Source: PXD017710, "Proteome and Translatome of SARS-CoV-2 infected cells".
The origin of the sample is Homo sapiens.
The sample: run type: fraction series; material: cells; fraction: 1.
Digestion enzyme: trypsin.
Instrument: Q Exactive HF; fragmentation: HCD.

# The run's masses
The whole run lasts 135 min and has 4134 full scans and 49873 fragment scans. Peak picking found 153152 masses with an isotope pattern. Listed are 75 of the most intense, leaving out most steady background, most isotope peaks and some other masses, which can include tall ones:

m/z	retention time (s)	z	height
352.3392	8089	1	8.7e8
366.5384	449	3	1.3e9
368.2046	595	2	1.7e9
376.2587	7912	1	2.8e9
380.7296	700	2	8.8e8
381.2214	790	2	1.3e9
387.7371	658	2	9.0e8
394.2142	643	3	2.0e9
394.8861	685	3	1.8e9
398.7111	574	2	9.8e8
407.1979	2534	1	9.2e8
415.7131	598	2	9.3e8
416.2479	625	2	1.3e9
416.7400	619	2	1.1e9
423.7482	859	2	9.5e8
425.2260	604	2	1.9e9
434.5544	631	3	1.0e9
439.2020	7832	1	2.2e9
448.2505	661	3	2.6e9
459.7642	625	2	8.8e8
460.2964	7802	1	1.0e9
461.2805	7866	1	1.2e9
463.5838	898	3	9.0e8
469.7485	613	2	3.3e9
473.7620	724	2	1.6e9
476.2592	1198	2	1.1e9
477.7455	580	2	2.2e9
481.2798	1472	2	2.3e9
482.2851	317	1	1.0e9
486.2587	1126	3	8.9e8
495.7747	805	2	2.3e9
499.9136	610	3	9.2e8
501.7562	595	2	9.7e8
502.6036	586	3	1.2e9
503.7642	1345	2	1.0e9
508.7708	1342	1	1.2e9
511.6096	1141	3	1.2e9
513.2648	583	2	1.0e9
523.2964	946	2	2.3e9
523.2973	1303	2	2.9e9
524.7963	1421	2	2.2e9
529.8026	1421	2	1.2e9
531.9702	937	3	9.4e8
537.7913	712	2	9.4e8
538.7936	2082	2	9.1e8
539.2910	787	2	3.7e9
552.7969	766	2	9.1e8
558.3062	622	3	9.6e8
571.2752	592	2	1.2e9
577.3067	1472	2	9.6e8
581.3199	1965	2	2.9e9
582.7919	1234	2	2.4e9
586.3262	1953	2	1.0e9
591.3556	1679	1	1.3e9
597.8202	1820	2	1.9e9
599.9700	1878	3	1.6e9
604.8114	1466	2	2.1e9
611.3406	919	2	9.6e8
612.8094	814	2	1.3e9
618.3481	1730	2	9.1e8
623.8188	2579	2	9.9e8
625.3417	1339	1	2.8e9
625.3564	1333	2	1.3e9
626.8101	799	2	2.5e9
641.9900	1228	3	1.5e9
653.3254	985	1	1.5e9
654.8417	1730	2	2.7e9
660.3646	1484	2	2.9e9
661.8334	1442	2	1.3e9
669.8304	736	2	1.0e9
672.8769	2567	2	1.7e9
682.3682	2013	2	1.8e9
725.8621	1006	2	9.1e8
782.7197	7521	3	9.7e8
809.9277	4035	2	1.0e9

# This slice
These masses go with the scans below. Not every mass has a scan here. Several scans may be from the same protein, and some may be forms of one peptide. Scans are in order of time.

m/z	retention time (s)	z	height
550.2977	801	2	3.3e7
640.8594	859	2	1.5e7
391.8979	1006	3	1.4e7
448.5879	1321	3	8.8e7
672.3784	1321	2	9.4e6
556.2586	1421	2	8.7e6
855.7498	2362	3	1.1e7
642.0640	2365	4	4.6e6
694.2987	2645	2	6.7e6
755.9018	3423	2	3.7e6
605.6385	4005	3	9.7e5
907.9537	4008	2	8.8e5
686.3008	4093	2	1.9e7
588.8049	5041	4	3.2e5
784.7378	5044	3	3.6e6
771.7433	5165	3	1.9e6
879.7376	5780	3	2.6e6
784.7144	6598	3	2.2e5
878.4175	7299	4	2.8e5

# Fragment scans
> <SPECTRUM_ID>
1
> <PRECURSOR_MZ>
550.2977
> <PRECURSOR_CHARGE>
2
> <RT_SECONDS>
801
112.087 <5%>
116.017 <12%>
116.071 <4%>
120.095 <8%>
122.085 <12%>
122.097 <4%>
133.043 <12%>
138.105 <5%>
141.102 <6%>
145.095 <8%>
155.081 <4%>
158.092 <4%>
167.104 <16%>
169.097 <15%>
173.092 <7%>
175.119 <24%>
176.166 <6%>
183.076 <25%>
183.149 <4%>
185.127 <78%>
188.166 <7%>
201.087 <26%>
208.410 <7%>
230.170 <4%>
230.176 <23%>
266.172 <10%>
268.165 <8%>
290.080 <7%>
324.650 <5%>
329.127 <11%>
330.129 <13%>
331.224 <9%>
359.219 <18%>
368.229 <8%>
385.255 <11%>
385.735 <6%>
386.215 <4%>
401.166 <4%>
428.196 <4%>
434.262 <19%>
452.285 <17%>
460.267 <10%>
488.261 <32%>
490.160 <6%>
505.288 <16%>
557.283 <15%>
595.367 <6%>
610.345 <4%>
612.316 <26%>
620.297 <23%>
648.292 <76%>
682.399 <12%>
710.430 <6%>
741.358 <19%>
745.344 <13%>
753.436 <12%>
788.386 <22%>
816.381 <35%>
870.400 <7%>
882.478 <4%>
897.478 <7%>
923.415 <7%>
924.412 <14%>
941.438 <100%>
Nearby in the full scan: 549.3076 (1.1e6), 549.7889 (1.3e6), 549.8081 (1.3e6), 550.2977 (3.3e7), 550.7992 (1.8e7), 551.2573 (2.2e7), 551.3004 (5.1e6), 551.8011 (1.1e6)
Fragment assignments: y1 = 175.119 | y3 = 385.255 | y7++ = 385.735 | b2 = 201.087 | b3 = 330.129 | b4 = 401.166 | y1-NH3 = 158.092 | y3-NH3 = 368.229 | y5-NH3 = 595.367 | y6-NH3 = 682.399 | y7-NH3 = 753.436 | y8-NH3 = 882.478 | b2-H2O = 183.076 | a2 = 173.092 | imm(R-NH3) = 112.087
Hits:
1. (ac)-SAEASARPLR - favoured

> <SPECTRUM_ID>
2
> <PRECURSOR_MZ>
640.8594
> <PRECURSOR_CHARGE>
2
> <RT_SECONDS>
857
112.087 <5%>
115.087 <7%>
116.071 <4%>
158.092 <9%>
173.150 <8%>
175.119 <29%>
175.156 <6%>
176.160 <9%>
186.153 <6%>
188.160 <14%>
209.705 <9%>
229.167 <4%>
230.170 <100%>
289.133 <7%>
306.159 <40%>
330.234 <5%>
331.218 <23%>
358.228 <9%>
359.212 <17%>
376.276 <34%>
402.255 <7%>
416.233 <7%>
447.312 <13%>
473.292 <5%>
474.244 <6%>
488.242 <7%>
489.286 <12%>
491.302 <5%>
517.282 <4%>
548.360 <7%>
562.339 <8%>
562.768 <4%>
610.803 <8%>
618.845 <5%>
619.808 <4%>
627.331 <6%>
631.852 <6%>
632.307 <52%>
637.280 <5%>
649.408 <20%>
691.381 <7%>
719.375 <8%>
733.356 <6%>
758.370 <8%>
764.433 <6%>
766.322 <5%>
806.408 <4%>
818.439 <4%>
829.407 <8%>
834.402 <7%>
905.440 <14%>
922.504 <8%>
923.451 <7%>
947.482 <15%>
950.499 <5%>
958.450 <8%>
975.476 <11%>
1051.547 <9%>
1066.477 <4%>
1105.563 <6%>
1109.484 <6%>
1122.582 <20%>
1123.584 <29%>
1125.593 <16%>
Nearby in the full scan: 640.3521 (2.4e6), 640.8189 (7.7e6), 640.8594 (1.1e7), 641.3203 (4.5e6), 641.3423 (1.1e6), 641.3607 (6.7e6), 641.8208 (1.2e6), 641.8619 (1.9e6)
Fragment assignments: y1 = 376.276 | y2 = 447.312 | y3 = 548.360 | y4 = 649.408 | y5 = 764.433 | y7 = 922.504 | b1 = 359.212 | b2 = 416.233 | b3 = 517.282 | b4 = 632.307 | b5 = 733.356 | b6 = 834.402 | b7 = 905.440 | a1 = 331.218 | a3 = 489.286 | a6 = 806.408 | precursor-H2O++ = 631.852 | intact tag = 230.170
Hits:
1. (tmt)-EGTDTTAK(tmt) - secure

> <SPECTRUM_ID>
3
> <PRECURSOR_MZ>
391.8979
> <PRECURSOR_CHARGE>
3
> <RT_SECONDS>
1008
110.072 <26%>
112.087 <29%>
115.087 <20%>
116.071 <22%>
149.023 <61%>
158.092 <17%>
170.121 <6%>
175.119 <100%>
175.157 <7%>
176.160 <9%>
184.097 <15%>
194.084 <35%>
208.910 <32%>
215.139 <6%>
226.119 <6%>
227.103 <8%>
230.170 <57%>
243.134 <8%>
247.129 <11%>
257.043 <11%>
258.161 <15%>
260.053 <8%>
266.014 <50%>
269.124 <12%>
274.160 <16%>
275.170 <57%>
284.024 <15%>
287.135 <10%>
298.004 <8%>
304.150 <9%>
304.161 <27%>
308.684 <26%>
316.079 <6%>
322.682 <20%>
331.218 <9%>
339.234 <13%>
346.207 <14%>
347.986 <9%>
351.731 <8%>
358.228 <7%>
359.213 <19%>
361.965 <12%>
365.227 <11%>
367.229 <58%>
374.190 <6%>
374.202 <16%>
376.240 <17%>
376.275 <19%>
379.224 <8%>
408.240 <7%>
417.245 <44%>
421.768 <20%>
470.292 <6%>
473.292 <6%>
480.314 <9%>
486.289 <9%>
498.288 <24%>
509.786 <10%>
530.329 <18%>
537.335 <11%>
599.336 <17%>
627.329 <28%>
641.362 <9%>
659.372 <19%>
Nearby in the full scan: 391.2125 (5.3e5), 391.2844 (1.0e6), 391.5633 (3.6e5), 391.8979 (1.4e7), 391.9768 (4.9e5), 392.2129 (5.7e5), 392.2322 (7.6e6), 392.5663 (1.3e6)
Fragment assignments: y1 = 175.119 | y2 = 304.161 | y3 = 417.245 | y4 = 530.329 | y5 = 659.372 | y6++ = 408.240 | b1 = 359.213 | b2++ = 258.161 | b3++ = 322.682 | b4++ = 379.224 | y1-NH3 = 158.092 | y2-NH3 = 287.135 | y5-H2O = 641.362 | b2-NH3 = 498.288 | b3-NH3 = 627.329 | a1 = 331.218 | imm(R-NH3) = 112.087 | intact tag = 230.170
Hits:
1. (tmt)-ERELIER - secure

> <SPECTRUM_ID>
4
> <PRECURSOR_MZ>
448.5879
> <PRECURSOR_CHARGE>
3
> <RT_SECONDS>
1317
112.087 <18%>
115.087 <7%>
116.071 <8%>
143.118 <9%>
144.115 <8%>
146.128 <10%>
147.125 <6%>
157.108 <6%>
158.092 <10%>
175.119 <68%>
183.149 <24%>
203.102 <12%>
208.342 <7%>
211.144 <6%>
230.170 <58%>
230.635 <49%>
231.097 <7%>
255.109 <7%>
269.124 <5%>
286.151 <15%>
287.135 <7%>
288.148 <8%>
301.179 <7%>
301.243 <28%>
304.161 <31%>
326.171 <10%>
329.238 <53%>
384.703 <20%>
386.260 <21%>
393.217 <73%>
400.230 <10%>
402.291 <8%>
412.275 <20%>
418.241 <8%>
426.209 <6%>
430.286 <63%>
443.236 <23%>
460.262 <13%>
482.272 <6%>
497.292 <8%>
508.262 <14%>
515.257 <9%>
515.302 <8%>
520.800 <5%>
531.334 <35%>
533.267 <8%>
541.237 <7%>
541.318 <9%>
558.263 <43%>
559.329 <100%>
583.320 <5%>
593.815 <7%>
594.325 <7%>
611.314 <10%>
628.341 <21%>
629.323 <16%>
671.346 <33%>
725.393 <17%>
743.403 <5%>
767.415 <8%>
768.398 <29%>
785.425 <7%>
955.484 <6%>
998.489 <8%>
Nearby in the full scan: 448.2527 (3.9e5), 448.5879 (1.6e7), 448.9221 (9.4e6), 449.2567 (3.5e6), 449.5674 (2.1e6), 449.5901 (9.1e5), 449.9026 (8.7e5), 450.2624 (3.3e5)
Fragment assignments: y1 = 175.119 | y2 = 304.161 | y3 = 460.262 | y3++ = 230.635 | y4++ = 288.148 | y6 = 785.425 | y6++ = 393.217 | y8++ = 508.262 | b1 = 329.238 | b2 = 430.286 | b3 = 559.329 | b7++ = 520.800 | y1-H2O = 157.108 | y1-NH3 = 158.092 | y2-H2O = 286.151 | y2-NH3 = 287.135 | y3-NH3 = 443.236 | y4-NH3 = 558.263 | y5-NH3 = 671.346 | y6-H2O = 767.415 | y6-NH3 = 768.398 | y6-NH3++ = 384.703 | y8-NH3 = 998.489 | b2-H2O = 412.275 | b3-H2O = 541.318 | a1 = 301.243 | a2 = 402.291 | a3 = 531.334 | int(PL-CO) = 183.149 | int(TE-CO) = 203.102 | int(PL) = 211.144 | int(TE) = 231.097 | int(PLD) = 326.171 | int(PLDR) = 482.272 | int(PLDRE) = 611.314 | imm(R-NH3) = 112.087 | intact tag = 230.170
Hits:
1. (tmt)-VTEPLDRER - secure

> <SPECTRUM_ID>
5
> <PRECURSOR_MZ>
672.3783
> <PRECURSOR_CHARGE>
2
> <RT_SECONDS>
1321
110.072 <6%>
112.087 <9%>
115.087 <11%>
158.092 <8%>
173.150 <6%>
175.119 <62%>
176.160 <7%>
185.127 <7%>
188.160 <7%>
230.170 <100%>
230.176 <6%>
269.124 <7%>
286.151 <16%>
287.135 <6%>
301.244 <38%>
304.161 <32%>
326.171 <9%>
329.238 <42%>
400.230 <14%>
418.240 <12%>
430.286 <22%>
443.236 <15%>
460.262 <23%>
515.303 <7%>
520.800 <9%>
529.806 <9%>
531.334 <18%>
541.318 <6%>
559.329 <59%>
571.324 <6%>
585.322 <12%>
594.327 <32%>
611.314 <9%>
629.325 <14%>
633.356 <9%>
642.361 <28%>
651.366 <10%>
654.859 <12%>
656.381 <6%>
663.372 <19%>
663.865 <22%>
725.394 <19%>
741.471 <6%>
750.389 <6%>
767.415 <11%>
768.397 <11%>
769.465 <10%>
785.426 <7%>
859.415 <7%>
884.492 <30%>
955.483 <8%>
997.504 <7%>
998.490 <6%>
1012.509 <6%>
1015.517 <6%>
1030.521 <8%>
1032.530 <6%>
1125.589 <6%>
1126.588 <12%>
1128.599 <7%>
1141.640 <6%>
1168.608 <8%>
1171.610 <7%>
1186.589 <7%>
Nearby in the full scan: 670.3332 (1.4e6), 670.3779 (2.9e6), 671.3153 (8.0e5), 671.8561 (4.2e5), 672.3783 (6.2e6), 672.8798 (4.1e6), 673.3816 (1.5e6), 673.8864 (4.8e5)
Same neutral mass as scan 4, in a different charge state and at about the same time. Shared peaks include that scan's b1, b2, b3, b7++, y1, y2, y3 and y6.
Fragment assignments: y1 = 175.119 | y2 = 304.161 | y3 = 460.262 | y6 = 785.426 | y8 = 1015.517 | b1 = 329.238 | b2 = 430.286 | b3 = 559.329 | b4 = 656.381 | b5 = 769.465 | b6 = 884.492 | b7++ = 520.800 | b8++ = 585.322 | y1-NH3 = 158.092 | y2-H2O = 286.151 | y2-NH3 = 287.135 | y3-NH3 = 443.236 | y6-H2O = 767.415 | y6-NH3 = 768.397 | y8-H2O = 997.504 | y8-NH3 = 998.490 | b3-H2O = 541.318 | a1 = 301.244 | a3 = 531.334 | a5 = 741.471 | precursor-H2O++ = 663.372 | precursor-NH3++ = 663.865 | int(PLD) = 326.171 | int(PLDRE) = 611.314 | imm(R-NH3) = 112.087 | intact tag = 230.170
Hits:
1. (tmt)-VTEPLDRER - secure

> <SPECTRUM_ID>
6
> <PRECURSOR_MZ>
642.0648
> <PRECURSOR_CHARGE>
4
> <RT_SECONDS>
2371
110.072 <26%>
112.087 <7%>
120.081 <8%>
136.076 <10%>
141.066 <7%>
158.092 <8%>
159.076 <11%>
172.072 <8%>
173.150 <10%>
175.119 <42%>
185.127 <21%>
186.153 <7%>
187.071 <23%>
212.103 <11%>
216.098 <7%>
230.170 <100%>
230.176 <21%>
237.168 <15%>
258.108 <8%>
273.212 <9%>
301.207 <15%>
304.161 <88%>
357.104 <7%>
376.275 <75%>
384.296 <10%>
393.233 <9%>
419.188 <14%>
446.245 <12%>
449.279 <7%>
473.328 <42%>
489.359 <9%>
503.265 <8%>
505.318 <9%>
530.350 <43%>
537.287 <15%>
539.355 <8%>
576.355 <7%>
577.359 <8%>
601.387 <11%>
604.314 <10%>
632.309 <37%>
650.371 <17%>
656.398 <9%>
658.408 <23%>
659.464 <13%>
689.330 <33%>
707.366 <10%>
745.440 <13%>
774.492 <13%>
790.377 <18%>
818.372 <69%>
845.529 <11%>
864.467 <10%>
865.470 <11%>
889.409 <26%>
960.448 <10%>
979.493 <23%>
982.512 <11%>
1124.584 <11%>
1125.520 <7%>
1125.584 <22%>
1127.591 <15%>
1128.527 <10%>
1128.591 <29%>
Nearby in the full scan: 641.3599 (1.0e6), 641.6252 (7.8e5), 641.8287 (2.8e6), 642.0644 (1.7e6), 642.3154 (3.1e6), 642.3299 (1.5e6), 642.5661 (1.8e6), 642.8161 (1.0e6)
Fragment assignments: y1 = 376.275 | y2 = 473.328 | y2++ = 237.168 | y3 = 530.350 | y4 = 601.387 | y5 = 658.408 | y6 = 745.440 | b2 = 446.245 | b3 = 503.265 | b4 = 632.309 | b5 = 689.330 | b6 = 818.372 | b7 = 889.409 | b8 = 960.448 | a4 = 604.314 | a6 = 790.377 | int(SGA) = 216.098 | int(GEA) = 258.108 | intact tag = 230.170
Hits:
1. (tmt)-SEGEGEAASADDGSLNTSGAGPK(tmt) - secure
Further peaks fit a co-eluting peptide: (tmt)-YGSIVDDER/2 at m/z 641.83, with y1 = 175.119 | y2 = 304.161 | y3 = 419.188 | b3 = 537.287 | b4 = 650.371 | b6 = 864.467 | b7 = 979.493

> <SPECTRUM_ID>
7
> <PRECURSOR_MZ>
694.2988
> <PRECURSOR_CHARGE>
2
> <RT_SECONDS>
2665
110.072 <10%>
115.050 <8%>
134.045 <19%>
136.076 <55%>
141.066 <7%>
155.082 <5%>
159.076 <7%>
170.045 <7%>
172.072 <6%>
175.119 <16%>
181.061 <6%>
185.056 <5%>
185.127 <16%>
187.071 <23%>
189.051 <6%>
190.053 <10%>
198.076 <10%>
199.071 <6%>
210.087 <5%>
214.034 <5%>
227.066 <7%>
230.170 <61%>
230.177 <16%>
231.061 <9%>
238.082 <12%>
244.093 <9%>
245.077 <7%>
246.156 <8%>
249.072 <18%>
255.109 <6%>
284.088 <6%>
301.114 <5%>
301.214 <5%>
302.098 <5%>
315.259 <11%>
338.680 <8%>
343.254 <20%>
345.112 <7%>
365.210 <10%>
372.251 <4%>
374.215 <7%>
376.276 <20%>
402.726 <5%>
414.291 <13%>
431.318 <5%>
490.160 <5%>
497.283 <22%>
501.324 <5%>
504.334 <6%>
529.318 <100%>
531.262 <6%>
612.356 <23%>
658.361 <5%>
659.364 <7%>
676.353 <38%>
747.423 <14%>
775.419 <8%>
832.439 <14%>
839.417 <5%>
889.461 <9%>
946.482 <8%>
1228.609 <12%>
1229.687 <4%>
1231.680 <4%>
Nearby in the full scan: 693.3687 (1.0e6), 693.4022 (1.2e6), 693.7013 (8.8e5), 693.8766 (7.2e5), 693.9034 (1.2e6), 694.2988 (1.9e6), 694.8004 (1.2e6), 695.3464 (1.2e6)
Fragment assignments: y1 = 134.045 | y2 = 249.072 | b1 = 343.254 | b2 = 414.291 | b3 = 529.318 | b4 = 676.353 | b5 = 839.417 | y2-H2O = 231.061 | b4-CH4SO = 612.356 | b5-CH4SO = 775.419 | b6-CH4SO = 832.439 | b7-CH4SO = 889.461 | b8-CH4SO = 946.482 | a1 = 315.259 | a3 = 501.324 | int(GGG) = 172.072 | int(GGE) = 244.093 | int(GED-H2O) = 284.088 | int(GGGE) = 301.114 | int(GED) = 302.098 | imm(Y) = 136.076 | intact tag = 230.170
Hits:
1. (tmt)-LADM(ox)YGGGEDD - secure

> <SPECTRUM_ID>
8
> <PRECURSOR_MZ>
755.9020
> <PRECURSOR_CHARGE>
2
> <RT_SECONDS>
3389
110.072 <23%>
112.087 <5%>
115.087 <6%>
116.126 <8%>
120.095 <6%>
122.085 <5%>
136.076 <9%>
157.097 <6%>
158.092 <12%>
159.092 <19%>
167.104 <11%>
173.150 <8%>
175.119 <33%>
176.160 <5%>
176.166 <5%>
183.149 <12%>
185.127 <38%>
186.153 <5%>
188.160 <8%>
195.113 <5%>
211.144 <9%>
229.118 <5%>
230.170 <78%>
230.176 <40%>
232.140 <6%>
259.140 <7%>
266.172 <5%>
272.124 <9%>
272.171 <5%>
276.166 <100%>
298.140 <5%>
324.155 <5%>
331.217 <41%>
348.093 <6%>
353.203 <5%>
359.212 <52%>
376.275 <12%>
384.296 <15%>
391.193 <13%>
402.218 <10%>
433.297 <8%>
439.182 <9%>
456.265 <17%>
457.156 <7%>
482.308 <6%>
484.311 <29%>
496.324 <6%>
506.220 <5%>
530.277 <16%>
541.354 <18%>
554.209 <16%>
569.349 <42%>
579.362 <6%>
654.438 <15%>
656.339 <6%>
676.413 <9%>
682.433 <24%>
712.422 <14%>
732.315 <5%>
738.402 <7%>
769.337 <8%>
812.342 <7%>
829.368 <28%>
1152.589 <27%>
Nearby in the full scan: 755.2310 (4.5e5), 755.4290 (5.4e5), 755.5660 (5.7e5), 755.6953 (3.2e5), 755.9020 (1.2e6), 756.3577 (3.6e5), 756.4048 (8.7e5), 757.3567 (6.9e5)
Fragment assignments: y1 = 175.119 | y2 = 276.166 | y3 = 391.193 | y4 = 506.220 | y6 = 732.315 | y7 = 829.368 | y10 = 1152.589 | b1 = 359.212 | b2 = 456.265 | b3 = 569.349 | b4 = 682.433 | y1-NH3 = 158.092 | y2-NH3 = 259.140 | y7-NH3 = 812.342 | a1 = 331.217 | a3 = 541.354 | a4 = 654.438 | int(PL-CO) = 183.149 | int(PP) = 195.113 | int(PL) = 211.144 | int(PPE) = 324.155 | int(PPED) = 439.182 | int(PEDD) = 457.156 | int(PPEDD) = 554.209 | imm(R-NH3) = 112.087 | intact tag = 230.170
Hits:
1. (tmt)-EPLLPPEDDTR - secure

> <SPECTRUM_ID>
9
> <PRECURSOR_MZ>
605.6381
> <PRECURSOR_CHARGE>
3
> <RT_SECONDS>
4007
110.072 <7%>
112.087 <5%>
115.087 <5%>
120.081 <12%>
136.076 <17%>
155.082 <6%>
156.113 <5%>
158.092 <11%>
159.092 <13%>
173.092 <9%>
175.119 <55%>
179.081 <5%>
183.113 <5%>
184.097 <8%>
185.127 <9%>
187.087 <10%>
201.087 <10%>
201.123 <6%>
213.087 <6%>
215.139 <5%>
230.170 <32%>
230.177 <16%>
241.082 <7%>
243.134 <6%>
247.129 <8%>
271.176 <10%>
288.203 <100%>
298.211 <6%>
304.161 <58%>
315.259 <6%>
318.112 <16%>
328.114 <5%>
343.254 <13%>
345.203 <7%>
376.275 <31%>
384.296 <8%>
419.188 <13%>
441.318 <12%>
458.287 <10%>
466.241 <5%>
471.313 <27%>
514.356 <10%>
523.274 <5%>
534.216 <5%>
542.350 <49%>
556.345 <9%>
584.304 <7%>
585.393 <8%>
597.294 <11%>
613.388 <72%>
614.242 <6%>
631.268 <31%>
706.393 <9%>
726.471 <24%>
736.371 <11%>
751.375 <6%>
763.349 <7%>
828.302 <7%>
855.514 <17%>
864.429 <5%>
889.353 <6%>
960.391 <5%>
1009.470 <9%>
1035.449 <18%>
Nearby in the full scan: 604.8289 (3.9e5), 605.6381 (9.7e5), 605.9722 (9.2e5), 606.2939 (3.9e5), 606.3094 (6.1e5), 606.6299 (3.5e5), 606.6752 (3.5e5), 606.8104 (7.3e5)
Fragment assignments: y1 = 175.119 | y2 = 304.161 | y3 = 419.188 | y4 = 534.216 | y5 = 631.268 | y7 = 889.353 | y8 = 960.391 | b1 = 343.254 | b2 = 471.313 | b3 = 542.350 | b4 = 613.388 | b5 = 726.471 | b6 = 855.514 | y1-NH3 = 158.092 | y5-NH3 = 614.242 | a1 = 315.259 | a3 = 514.356 | a4 = 585.393 | int(EA-CO) = 173.092 | int(AL) = 185.127 | int(EA) = 201.087 | int(PD) = 213.087 | int(LE-CO) = 215.139 | int(LE) = 243.134 | int(PDD) = 328.114 | imm(R-NH3) = 112.087 | intact tag = 230.170
Hits:
1. (tmt)-LQAALEAEEPDDER - secure

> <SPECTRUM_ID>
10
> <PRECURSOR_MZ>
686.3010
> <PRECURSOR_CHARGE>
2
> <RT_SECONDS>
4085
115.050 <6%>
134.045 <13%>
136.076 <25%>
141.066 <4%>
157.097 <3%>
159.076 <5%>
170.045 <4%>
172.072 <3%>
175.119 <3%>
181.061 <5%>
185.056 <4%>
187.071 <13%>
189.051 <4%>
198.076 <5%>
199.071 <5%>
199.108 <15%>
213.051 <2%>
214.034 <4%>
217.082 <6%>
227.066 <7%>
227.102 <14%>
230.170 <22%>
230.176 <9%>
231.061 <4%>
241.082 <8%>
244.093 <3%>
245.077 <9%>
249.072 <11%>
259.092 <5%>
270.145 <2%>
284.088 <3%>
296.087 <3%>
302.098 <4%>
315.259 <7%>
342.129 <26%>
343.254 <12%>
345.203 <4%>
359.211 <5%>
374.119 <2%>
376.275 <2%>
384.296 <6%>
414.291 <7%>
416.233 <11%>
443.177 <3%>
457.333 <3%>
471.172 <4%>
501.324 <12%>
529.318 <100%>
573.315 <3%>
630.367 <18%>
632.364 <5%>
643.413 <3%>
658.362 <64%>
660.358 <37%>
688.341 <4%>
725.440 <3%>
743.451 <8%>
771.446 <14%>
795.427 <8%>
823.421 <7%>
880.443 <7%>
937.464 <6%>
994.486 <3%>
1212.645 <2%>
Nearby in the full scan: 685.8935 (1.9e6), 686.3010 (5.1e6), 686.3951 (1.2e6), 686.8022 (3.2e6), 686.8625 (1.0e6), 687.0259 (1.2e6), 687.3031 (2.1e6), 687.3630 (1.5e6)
Compared with scan 7, the neutral mass is about 16.00 Da lighter. Shared peaks include scan 7's b1, b2, b3, y1 and y2. Moved by the same mass: scan 7's b4 to 660.358, b5 to 823.421.
Fragment assignments: y1 = 134.045 | y2 = 249.072 | b1 = 343.254 | b2 = 414.291 | b3 = 529.318 | b4 = 660.358 | b5 = 823.421 | b6 = 880.443 | b7 = 937.464 | b8 = 994.486 | y2-H2O = 231.061 | a1 = 315.259 | a3 = 501.324 | a4 = 632.364 | a5 = 795.427 | int(GGG) = 172.072 | int(GGE) = 244.093 | int(GED-H2O) = 284.088 | int(GED) = 302.098 | imm(Y) = 136.076 | intact tag = 230.170
Hits:
1. (tmt)-LADMYGGGEDD - secure

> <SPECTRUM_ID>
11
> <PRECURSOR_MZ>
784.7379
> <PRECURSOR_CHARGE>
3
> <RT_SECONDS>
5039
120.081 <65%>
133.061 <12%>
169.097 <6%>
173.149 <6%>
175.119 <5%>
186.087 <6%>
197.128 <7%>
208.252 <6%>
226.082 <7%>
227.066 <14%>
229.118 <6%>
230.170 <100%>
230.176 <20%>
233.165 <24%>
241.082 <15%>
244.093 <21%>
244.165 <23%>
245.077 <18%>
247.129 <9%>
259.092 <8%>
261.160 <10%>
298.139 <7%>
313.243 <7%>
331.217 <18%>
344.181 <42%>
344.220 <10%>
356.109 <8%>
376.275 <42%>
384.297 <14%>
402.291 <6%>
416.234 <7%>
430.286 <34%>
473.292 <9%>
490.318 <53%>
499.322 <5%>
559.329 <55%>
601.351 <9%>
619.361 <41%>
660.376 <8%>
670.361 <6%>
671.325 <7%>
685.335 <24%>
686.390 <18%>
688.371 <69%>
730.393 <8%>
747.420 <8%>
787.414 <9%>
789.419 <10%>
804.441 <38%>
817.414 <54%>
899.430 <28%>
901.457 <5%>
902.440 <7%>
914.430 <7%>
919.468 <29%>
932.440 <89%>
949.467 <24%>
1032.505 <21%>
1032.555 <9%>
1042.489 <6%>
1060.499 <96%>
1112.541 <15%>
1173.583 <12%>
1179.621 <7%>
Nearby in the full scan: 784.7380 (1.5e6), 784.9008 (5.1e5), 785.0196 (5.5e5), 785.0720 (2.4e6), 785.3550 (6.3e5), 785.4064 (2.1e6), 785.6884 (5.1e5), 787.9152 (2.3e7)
Fragment assignments: y1 = 376.275 | y2 = 490.318 | y3 = 619.361 | y4 = 747.420 | y5 = 804.441 | y6 = 919.468 | y7 = 1032.555 | y8 = 1179.621 | b1 = 331.217 | b2 = 430.286 | b3 = 559.329 | b4 = 688.371 | b5 = 817.414 | b6 = 932.440 | b7 = 1060.499 | b8 = 1173.583 | y2-NH3 = 473.292 | y3-H2O = 601.351 | y4-NH3 = 730.393 | y5-NH3 = 787.414 | y6-H2O = 901.457 | y6-NH3 = 902.440 | b4-H2O = 670.361 | b6-H2O = 914.430 | b7-H2O = 1042.489 | a2 = 402.291 | a4 = 660.376 | a5 = 789.419 | a7 = 1032.505 | int(GQ) = 186.087 | int(ED-H2O) = 227.066 | int(VE) = 229.118 | int(IF-CO) = 233.165 | int(EE-H2O) = 241.082 | int(DQ) = 244.093 | int(ED) = 245.077 | int(EE) = 259.092 | int(IF) = 261.160 | imm(F) = 120.081 | intact tag = 230.170
Hits:
1. (tmt)-TVEEEDQIFLDGQENK(tmt) - secure

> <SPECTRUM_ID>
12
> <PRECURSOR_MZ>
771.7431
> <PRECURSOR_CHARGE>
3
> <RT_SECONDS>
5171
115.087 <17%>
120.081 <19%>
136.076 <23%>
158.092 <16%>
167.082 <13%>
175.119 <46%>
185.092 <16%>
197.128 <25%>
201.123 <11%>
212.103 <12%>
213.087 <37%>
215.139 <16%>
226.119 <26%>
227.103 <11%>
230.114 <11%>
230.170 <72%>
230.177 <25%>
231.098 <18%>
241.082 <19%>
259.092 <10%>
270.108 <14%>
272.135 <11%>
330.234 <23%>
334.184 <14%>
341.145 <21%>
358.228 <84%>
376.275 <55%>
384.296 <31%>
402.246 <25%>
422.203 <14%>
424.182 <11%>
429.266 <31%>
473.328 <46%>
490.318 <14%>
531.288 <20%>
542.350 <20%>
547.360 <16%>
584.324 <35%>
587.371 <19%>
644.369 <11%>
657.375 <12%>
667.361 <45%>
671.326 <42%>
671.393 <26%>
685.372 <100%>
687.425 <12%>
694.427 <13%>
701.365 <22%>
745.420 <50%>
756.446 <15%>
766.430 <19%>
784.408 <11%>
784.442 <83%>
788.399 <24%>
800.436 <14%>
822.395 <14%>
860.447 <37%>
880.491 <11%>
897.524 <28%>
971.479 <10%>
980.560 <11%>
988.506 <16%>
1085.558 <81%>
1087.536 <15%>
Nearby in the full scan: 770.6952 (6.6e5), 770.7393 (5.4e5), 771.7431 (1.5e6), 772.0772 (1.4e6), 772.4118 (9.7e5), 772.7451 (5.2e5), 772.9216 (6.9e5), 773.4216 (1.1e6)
Fragment assignments: y1 = 175.119 | y3 = 402.246 | y4 = 531.288 | y5 = 644.369 | y6 = 745.420 | y7 = 860.447 | y8 = 988.506 | y9 = 1085.558 | b1 = 358.228 | b3 = 584.324 | b4 = 685.372 | b5 = 784.442 | b6 = 897.524 | y1-NH3 = 158.092 | y2-NH3 = 272.135 | y8-NH3 = 971.479 | b4-H2O = 667.361 | b5-H2O = 766.430 | b6-NH3 = 880.491 | b7-H2O = 980.560 | a1 = 330.234 | a4 = 657.375 | a5 = 756.446 | int(LT-H2O) = 197.128 | int(TV) = 201.123 | int(ET-H2O) = 213.087 | int(LT) = 215.139 | int(PQ) = 226.119 | int(PE) = 227.103 | int(ET) = 231.098 | int(PQD) = 341.145 | intact tag = 230.170
Hits:
1. (tmt)-QPETVLTETPQDTIELNR - secure

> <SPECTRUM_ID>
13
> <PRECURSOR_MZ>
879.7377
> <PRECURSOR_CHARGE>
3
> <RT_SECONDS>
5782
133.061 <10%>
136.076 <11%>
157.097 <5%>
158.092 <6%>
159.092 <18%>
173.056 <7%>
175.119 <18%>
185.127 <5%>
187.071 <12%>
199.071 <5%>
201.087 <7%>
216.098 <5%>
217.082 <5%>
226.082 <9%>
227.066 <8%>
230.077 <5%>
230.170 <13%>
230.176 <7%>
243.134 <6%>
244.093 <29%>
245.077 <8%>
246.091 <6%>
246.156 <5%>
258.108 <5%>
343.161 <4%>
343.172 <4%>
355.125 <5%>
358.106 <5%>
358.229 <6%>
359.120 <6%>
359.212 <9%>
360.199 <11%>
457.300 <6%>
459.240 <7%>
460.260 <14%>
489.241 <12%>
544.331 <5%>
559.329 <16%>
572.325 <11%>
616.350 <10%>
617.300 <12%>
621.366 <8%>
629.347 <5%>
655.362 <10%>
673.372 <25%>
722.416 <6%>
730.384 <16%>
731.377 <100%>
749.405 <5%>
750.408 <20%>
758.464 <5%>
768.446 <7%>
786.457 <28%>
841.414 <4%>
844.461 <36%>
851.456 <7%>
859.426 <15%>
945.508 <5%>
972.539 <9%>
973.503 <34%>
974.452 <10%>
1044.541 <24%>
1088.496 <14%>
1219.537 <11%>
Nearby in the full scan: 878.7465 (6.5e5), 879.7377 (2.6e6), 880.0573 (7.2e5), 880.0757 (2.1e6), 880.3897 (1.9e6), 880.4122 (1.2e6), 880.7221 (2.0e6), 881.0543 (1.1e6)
Fragment assignments: y1 = 175.119 | y2 = 246.156 | y3 = 360.199 | y4 = 489.241 | y5 = 617.300 | y6 = 730.384 | y7 = 859.426 | y8 = 974.452 | y9 = 1088.496 | y10 = 1219.537 | b1 = 359.212 | b2 = 460.260 | b3 = 559.329 | b4 = 616.350 | b5 = 731.377 | b6 = 844.461 | b7 = 973.503 | b8 = 1044.541 | y1-NH3 = 158.092 | y3-NH3 = 343.172 | y7-H2O = 841.414 | a7 = 945.508 | int(VG) = 157.097 | int(GD) = 173.056 | int(EA) = 201.087 | int(NE-CO) = 216.098 | int(DE-CO) = 217.082 | int(NE-H2O) = 226.082 | int(DE-H2O) = 227.066 | int(ND) = 230.077 | int(LE) = 243.134 | int(NE) = 244.093 | int(DE) = 245.077 | int(MN) = 246.091 | int(QE) = 258.108 | int(NDE) = 359.120 | intact tag = 230.170
Hits:
1. (tmt)-ETVGDLEAMNEMNDELQENAR - secure
Further peaks fit a co-eluting peptide: (tmt)-DNLTLWTSDTQGDEAEAGEGGEN/3 at m/z 880.06, with y1 = 133.061 | b2 = 459.240 | b3 = 572.325 | b4 = 673.372 | b5 = 786.457 | b6 = 972.539

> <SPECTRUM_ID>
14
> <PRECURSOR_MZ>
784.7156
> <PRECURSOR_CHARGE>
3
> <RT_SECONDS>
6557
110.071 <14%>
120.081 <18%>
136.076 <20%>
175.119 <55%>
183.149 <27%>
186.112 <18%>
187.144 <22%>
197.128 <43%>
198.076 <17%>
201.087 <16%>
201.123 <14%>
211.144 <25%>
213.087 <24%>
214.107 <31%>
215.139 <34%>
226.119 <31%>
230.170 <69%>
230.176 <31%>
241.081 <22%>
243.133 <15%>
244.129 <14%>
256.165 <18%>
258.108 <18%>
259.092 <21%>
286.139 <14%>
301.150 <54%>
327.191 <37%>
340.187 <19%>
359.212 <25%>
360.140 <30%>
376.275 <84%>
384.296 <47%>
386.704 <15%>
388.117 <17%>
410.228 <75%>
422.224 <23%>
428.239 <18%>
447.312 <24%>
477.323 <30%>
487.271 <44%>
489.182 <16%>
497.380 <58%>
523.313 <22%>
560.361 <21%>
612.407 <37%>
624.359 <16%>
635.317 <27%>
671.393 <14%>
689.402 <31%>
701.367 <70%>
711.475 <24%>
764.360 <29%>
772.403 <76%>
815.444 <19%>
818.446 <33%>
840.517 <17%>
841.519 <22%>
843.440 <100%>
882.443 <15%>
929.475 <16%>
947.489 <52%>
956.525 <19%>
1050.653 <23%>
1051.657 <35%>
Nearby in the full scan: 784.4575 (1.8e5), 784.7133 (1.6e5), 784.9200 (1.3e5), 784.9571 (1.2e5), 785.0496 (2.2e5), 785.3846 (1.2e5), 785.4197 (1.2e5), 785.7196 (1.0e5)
Fragment assignments: y1 = 175.119 | y5 = 635.317 | y6 = 764.360 | b1 = 359.212 | b2 = 487.271 | b4 = 701.367 | b5 = 772.403 | b6 = 843.440 | b7 = 956.525 | y4-NH3++ = 244.129 | a6 = 815.444 | int(AAL) = 256.165 | int(DAA) = 258.108 | int(VDA) = 286.139 | intact tag = 230.170
Hits:
1. (tmt)-EQVDAALGAEEM(ox)VEMLTDR - secure

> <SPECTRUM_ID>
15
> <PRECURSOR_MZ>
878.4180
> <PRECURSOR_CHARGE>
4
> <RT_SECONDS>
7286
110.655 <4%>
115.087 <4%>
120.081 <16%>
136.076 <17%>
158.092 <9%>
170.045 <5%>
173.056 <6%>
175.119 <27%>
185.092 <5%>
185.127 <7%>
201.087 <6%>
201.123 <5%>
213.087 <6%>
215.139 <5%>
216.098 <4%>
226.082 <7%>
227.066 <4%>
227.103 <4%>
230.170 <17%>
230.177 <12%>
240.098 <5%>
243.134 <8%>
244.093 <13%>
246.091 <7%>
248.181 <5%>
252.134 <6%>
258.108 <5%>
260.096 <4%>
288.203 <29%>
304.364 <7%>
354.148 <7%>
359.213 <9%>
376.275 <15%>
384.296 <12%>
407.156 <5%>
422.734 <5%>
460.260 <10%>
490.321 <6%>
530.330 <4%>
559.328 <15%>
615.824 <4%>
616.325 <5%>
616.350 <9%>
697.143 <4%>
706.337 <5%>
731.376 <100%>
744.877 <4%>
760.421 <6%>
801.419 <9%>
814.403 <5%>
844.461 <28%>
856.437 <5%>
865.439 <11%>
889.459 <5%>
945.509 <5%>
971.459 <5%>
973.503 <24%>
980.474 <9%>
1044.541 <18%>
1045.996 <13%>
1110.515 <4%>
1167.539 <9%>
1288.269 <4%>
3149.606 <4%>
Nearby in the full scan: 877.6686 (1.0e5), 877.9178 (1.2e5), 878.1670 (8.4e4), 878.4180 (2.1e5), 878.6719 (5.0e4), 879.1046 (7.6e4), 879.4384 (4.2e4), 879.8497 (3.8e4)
Fragment assignments: y1 = 175.119 | y2 = 288.203 | y4 = 530.330 | y6 = 760.421 | y7 = 889.459 | y10++ = 615.824 | y14++ = 865.439 | y16++ = 980.474 | y18++ = 1110.515 | y19++ = 1167.539 | b1 = 359.213 | b2 = 460.260 | b3 = 559.328 | b4 = 616.350 | b5 = 731.376 | b6 = 844.461 | b7 = 973.503 | b8 = 1044.541 | y1-NH3 = 158.092 | y14-H2O++ = 856.437 | y16-H2O++ = 971.459 | a7 = 945.509 | int(GD) = 173.056 | int(EA) = 201.087 | int(TV) = 201.123 | int(LE-CO) = 215.139 | int(NE-CO) = 216.098 | int(NE-H2O) = 226.082 | int(QE-H2O) = 240.098 | int(LE) = 243.134 | int(NE) = 244.093 | int(MN) = 246.091 | int(QE) = 258.108 | intact tag = 230.170 | y10++ isotope = 616.325
Hits:
1. (tmt)-ETVGDLEAMNEMN(deam)DELQENARETELELR isolated at M+2 - uncertain
2. (tmt)-ETVGDLEAMNEMNDELQ(deam)ENARETELELR isolated at M+2 - outside chance
3. (tmt)-ETVGDLEAMNEMNDELQEN(deam)ARETELELR isolated at M+2 - outside chance

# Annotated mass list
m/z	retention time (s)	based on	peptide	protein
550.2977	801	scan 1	(ac)-SAEASARPLR (uncertain)	DCTN1, if the peptide is right
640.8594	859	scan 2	(tmt)-EGTDTTAK(tmt)	DCTN1
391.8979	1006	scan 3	(tmt)-ERELIER	MCU
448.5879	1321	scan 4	(tmt)-VTEPLDRER	CDH1
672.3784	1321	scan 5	(tmt)-VTEPLDRER	CDH1
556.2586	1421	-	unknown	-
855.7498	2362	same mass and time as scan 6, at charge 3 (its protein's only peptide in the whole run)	(tmt)-SEGEGEAASADDGSLNTSGAGPK(tmt)	BABAM1 (rests on one peptide)
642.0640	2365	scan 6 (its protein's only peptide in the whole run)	(tmt)-SEGEGEAASADDGSLNTSGAGPK(tmt)	BABAM1 (rests on one peptide)
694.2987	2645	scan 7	(tmt)-LADM(ox)YGGGEDD	CDH1 (or a close relative)
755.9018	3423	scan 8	(tmt)-EPLLPPEDDTR	CDH1
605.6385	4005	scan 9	(tmt)-LQAALEAEEPDDER	HNRNPUL1
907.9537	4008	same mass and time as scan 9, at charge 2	(tmt)-LQAALEAEEPDDER	HNRNPUL1
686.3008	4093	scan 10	(tmt)-LADMYGGGEDD	CDH1 (or a close relative)
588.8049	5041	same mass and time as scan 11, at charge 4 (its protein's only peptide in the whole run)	(tmt)-TVEEEDQIFLDGQENK(tmt)	POM121 (or a close relative) (rests on one peptide)
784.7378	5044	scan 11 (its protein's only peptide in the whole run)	(tmt)-TVEEEDQIFLDGQENK(tmt)	POM121 (or a close relative) (rests on one peptide)
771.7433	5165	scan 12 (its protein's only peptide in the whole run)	(tmt)-QPETVLTETPQDTIELNR	CDC27 (rests on one peptide)
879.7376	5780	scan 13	(tmt)-ETVGDLEAMNEMNDELQENAR	DCTN1
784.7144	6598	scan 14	(tmt)-EQVDAALGAEEM(ox)VEMLTDR	DCTN1
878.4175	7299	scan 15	(tmt)-ETVGDLEAMNEMN(deam)DELQENARETELELR isolated at M+2 (uncertain)	DCTN1

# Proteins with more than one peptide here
- Scans 2, 13, 14 and 15: 4 peptides of Dynactin subunit 1 (DCTN1, Q14203). These scans cover residues 120-127, 428-446 and 459-486 of its 1278 residues. Scan 1 may belong here too.
- Scans 4, 5, 7, 8 and 10: 3 peptides of Cadherin-1 (CDH1, P12830). These scans cover residues 216-224, 739-749 and 872-882 of its 882 residues. 1 of the peptides could also come from a close relative.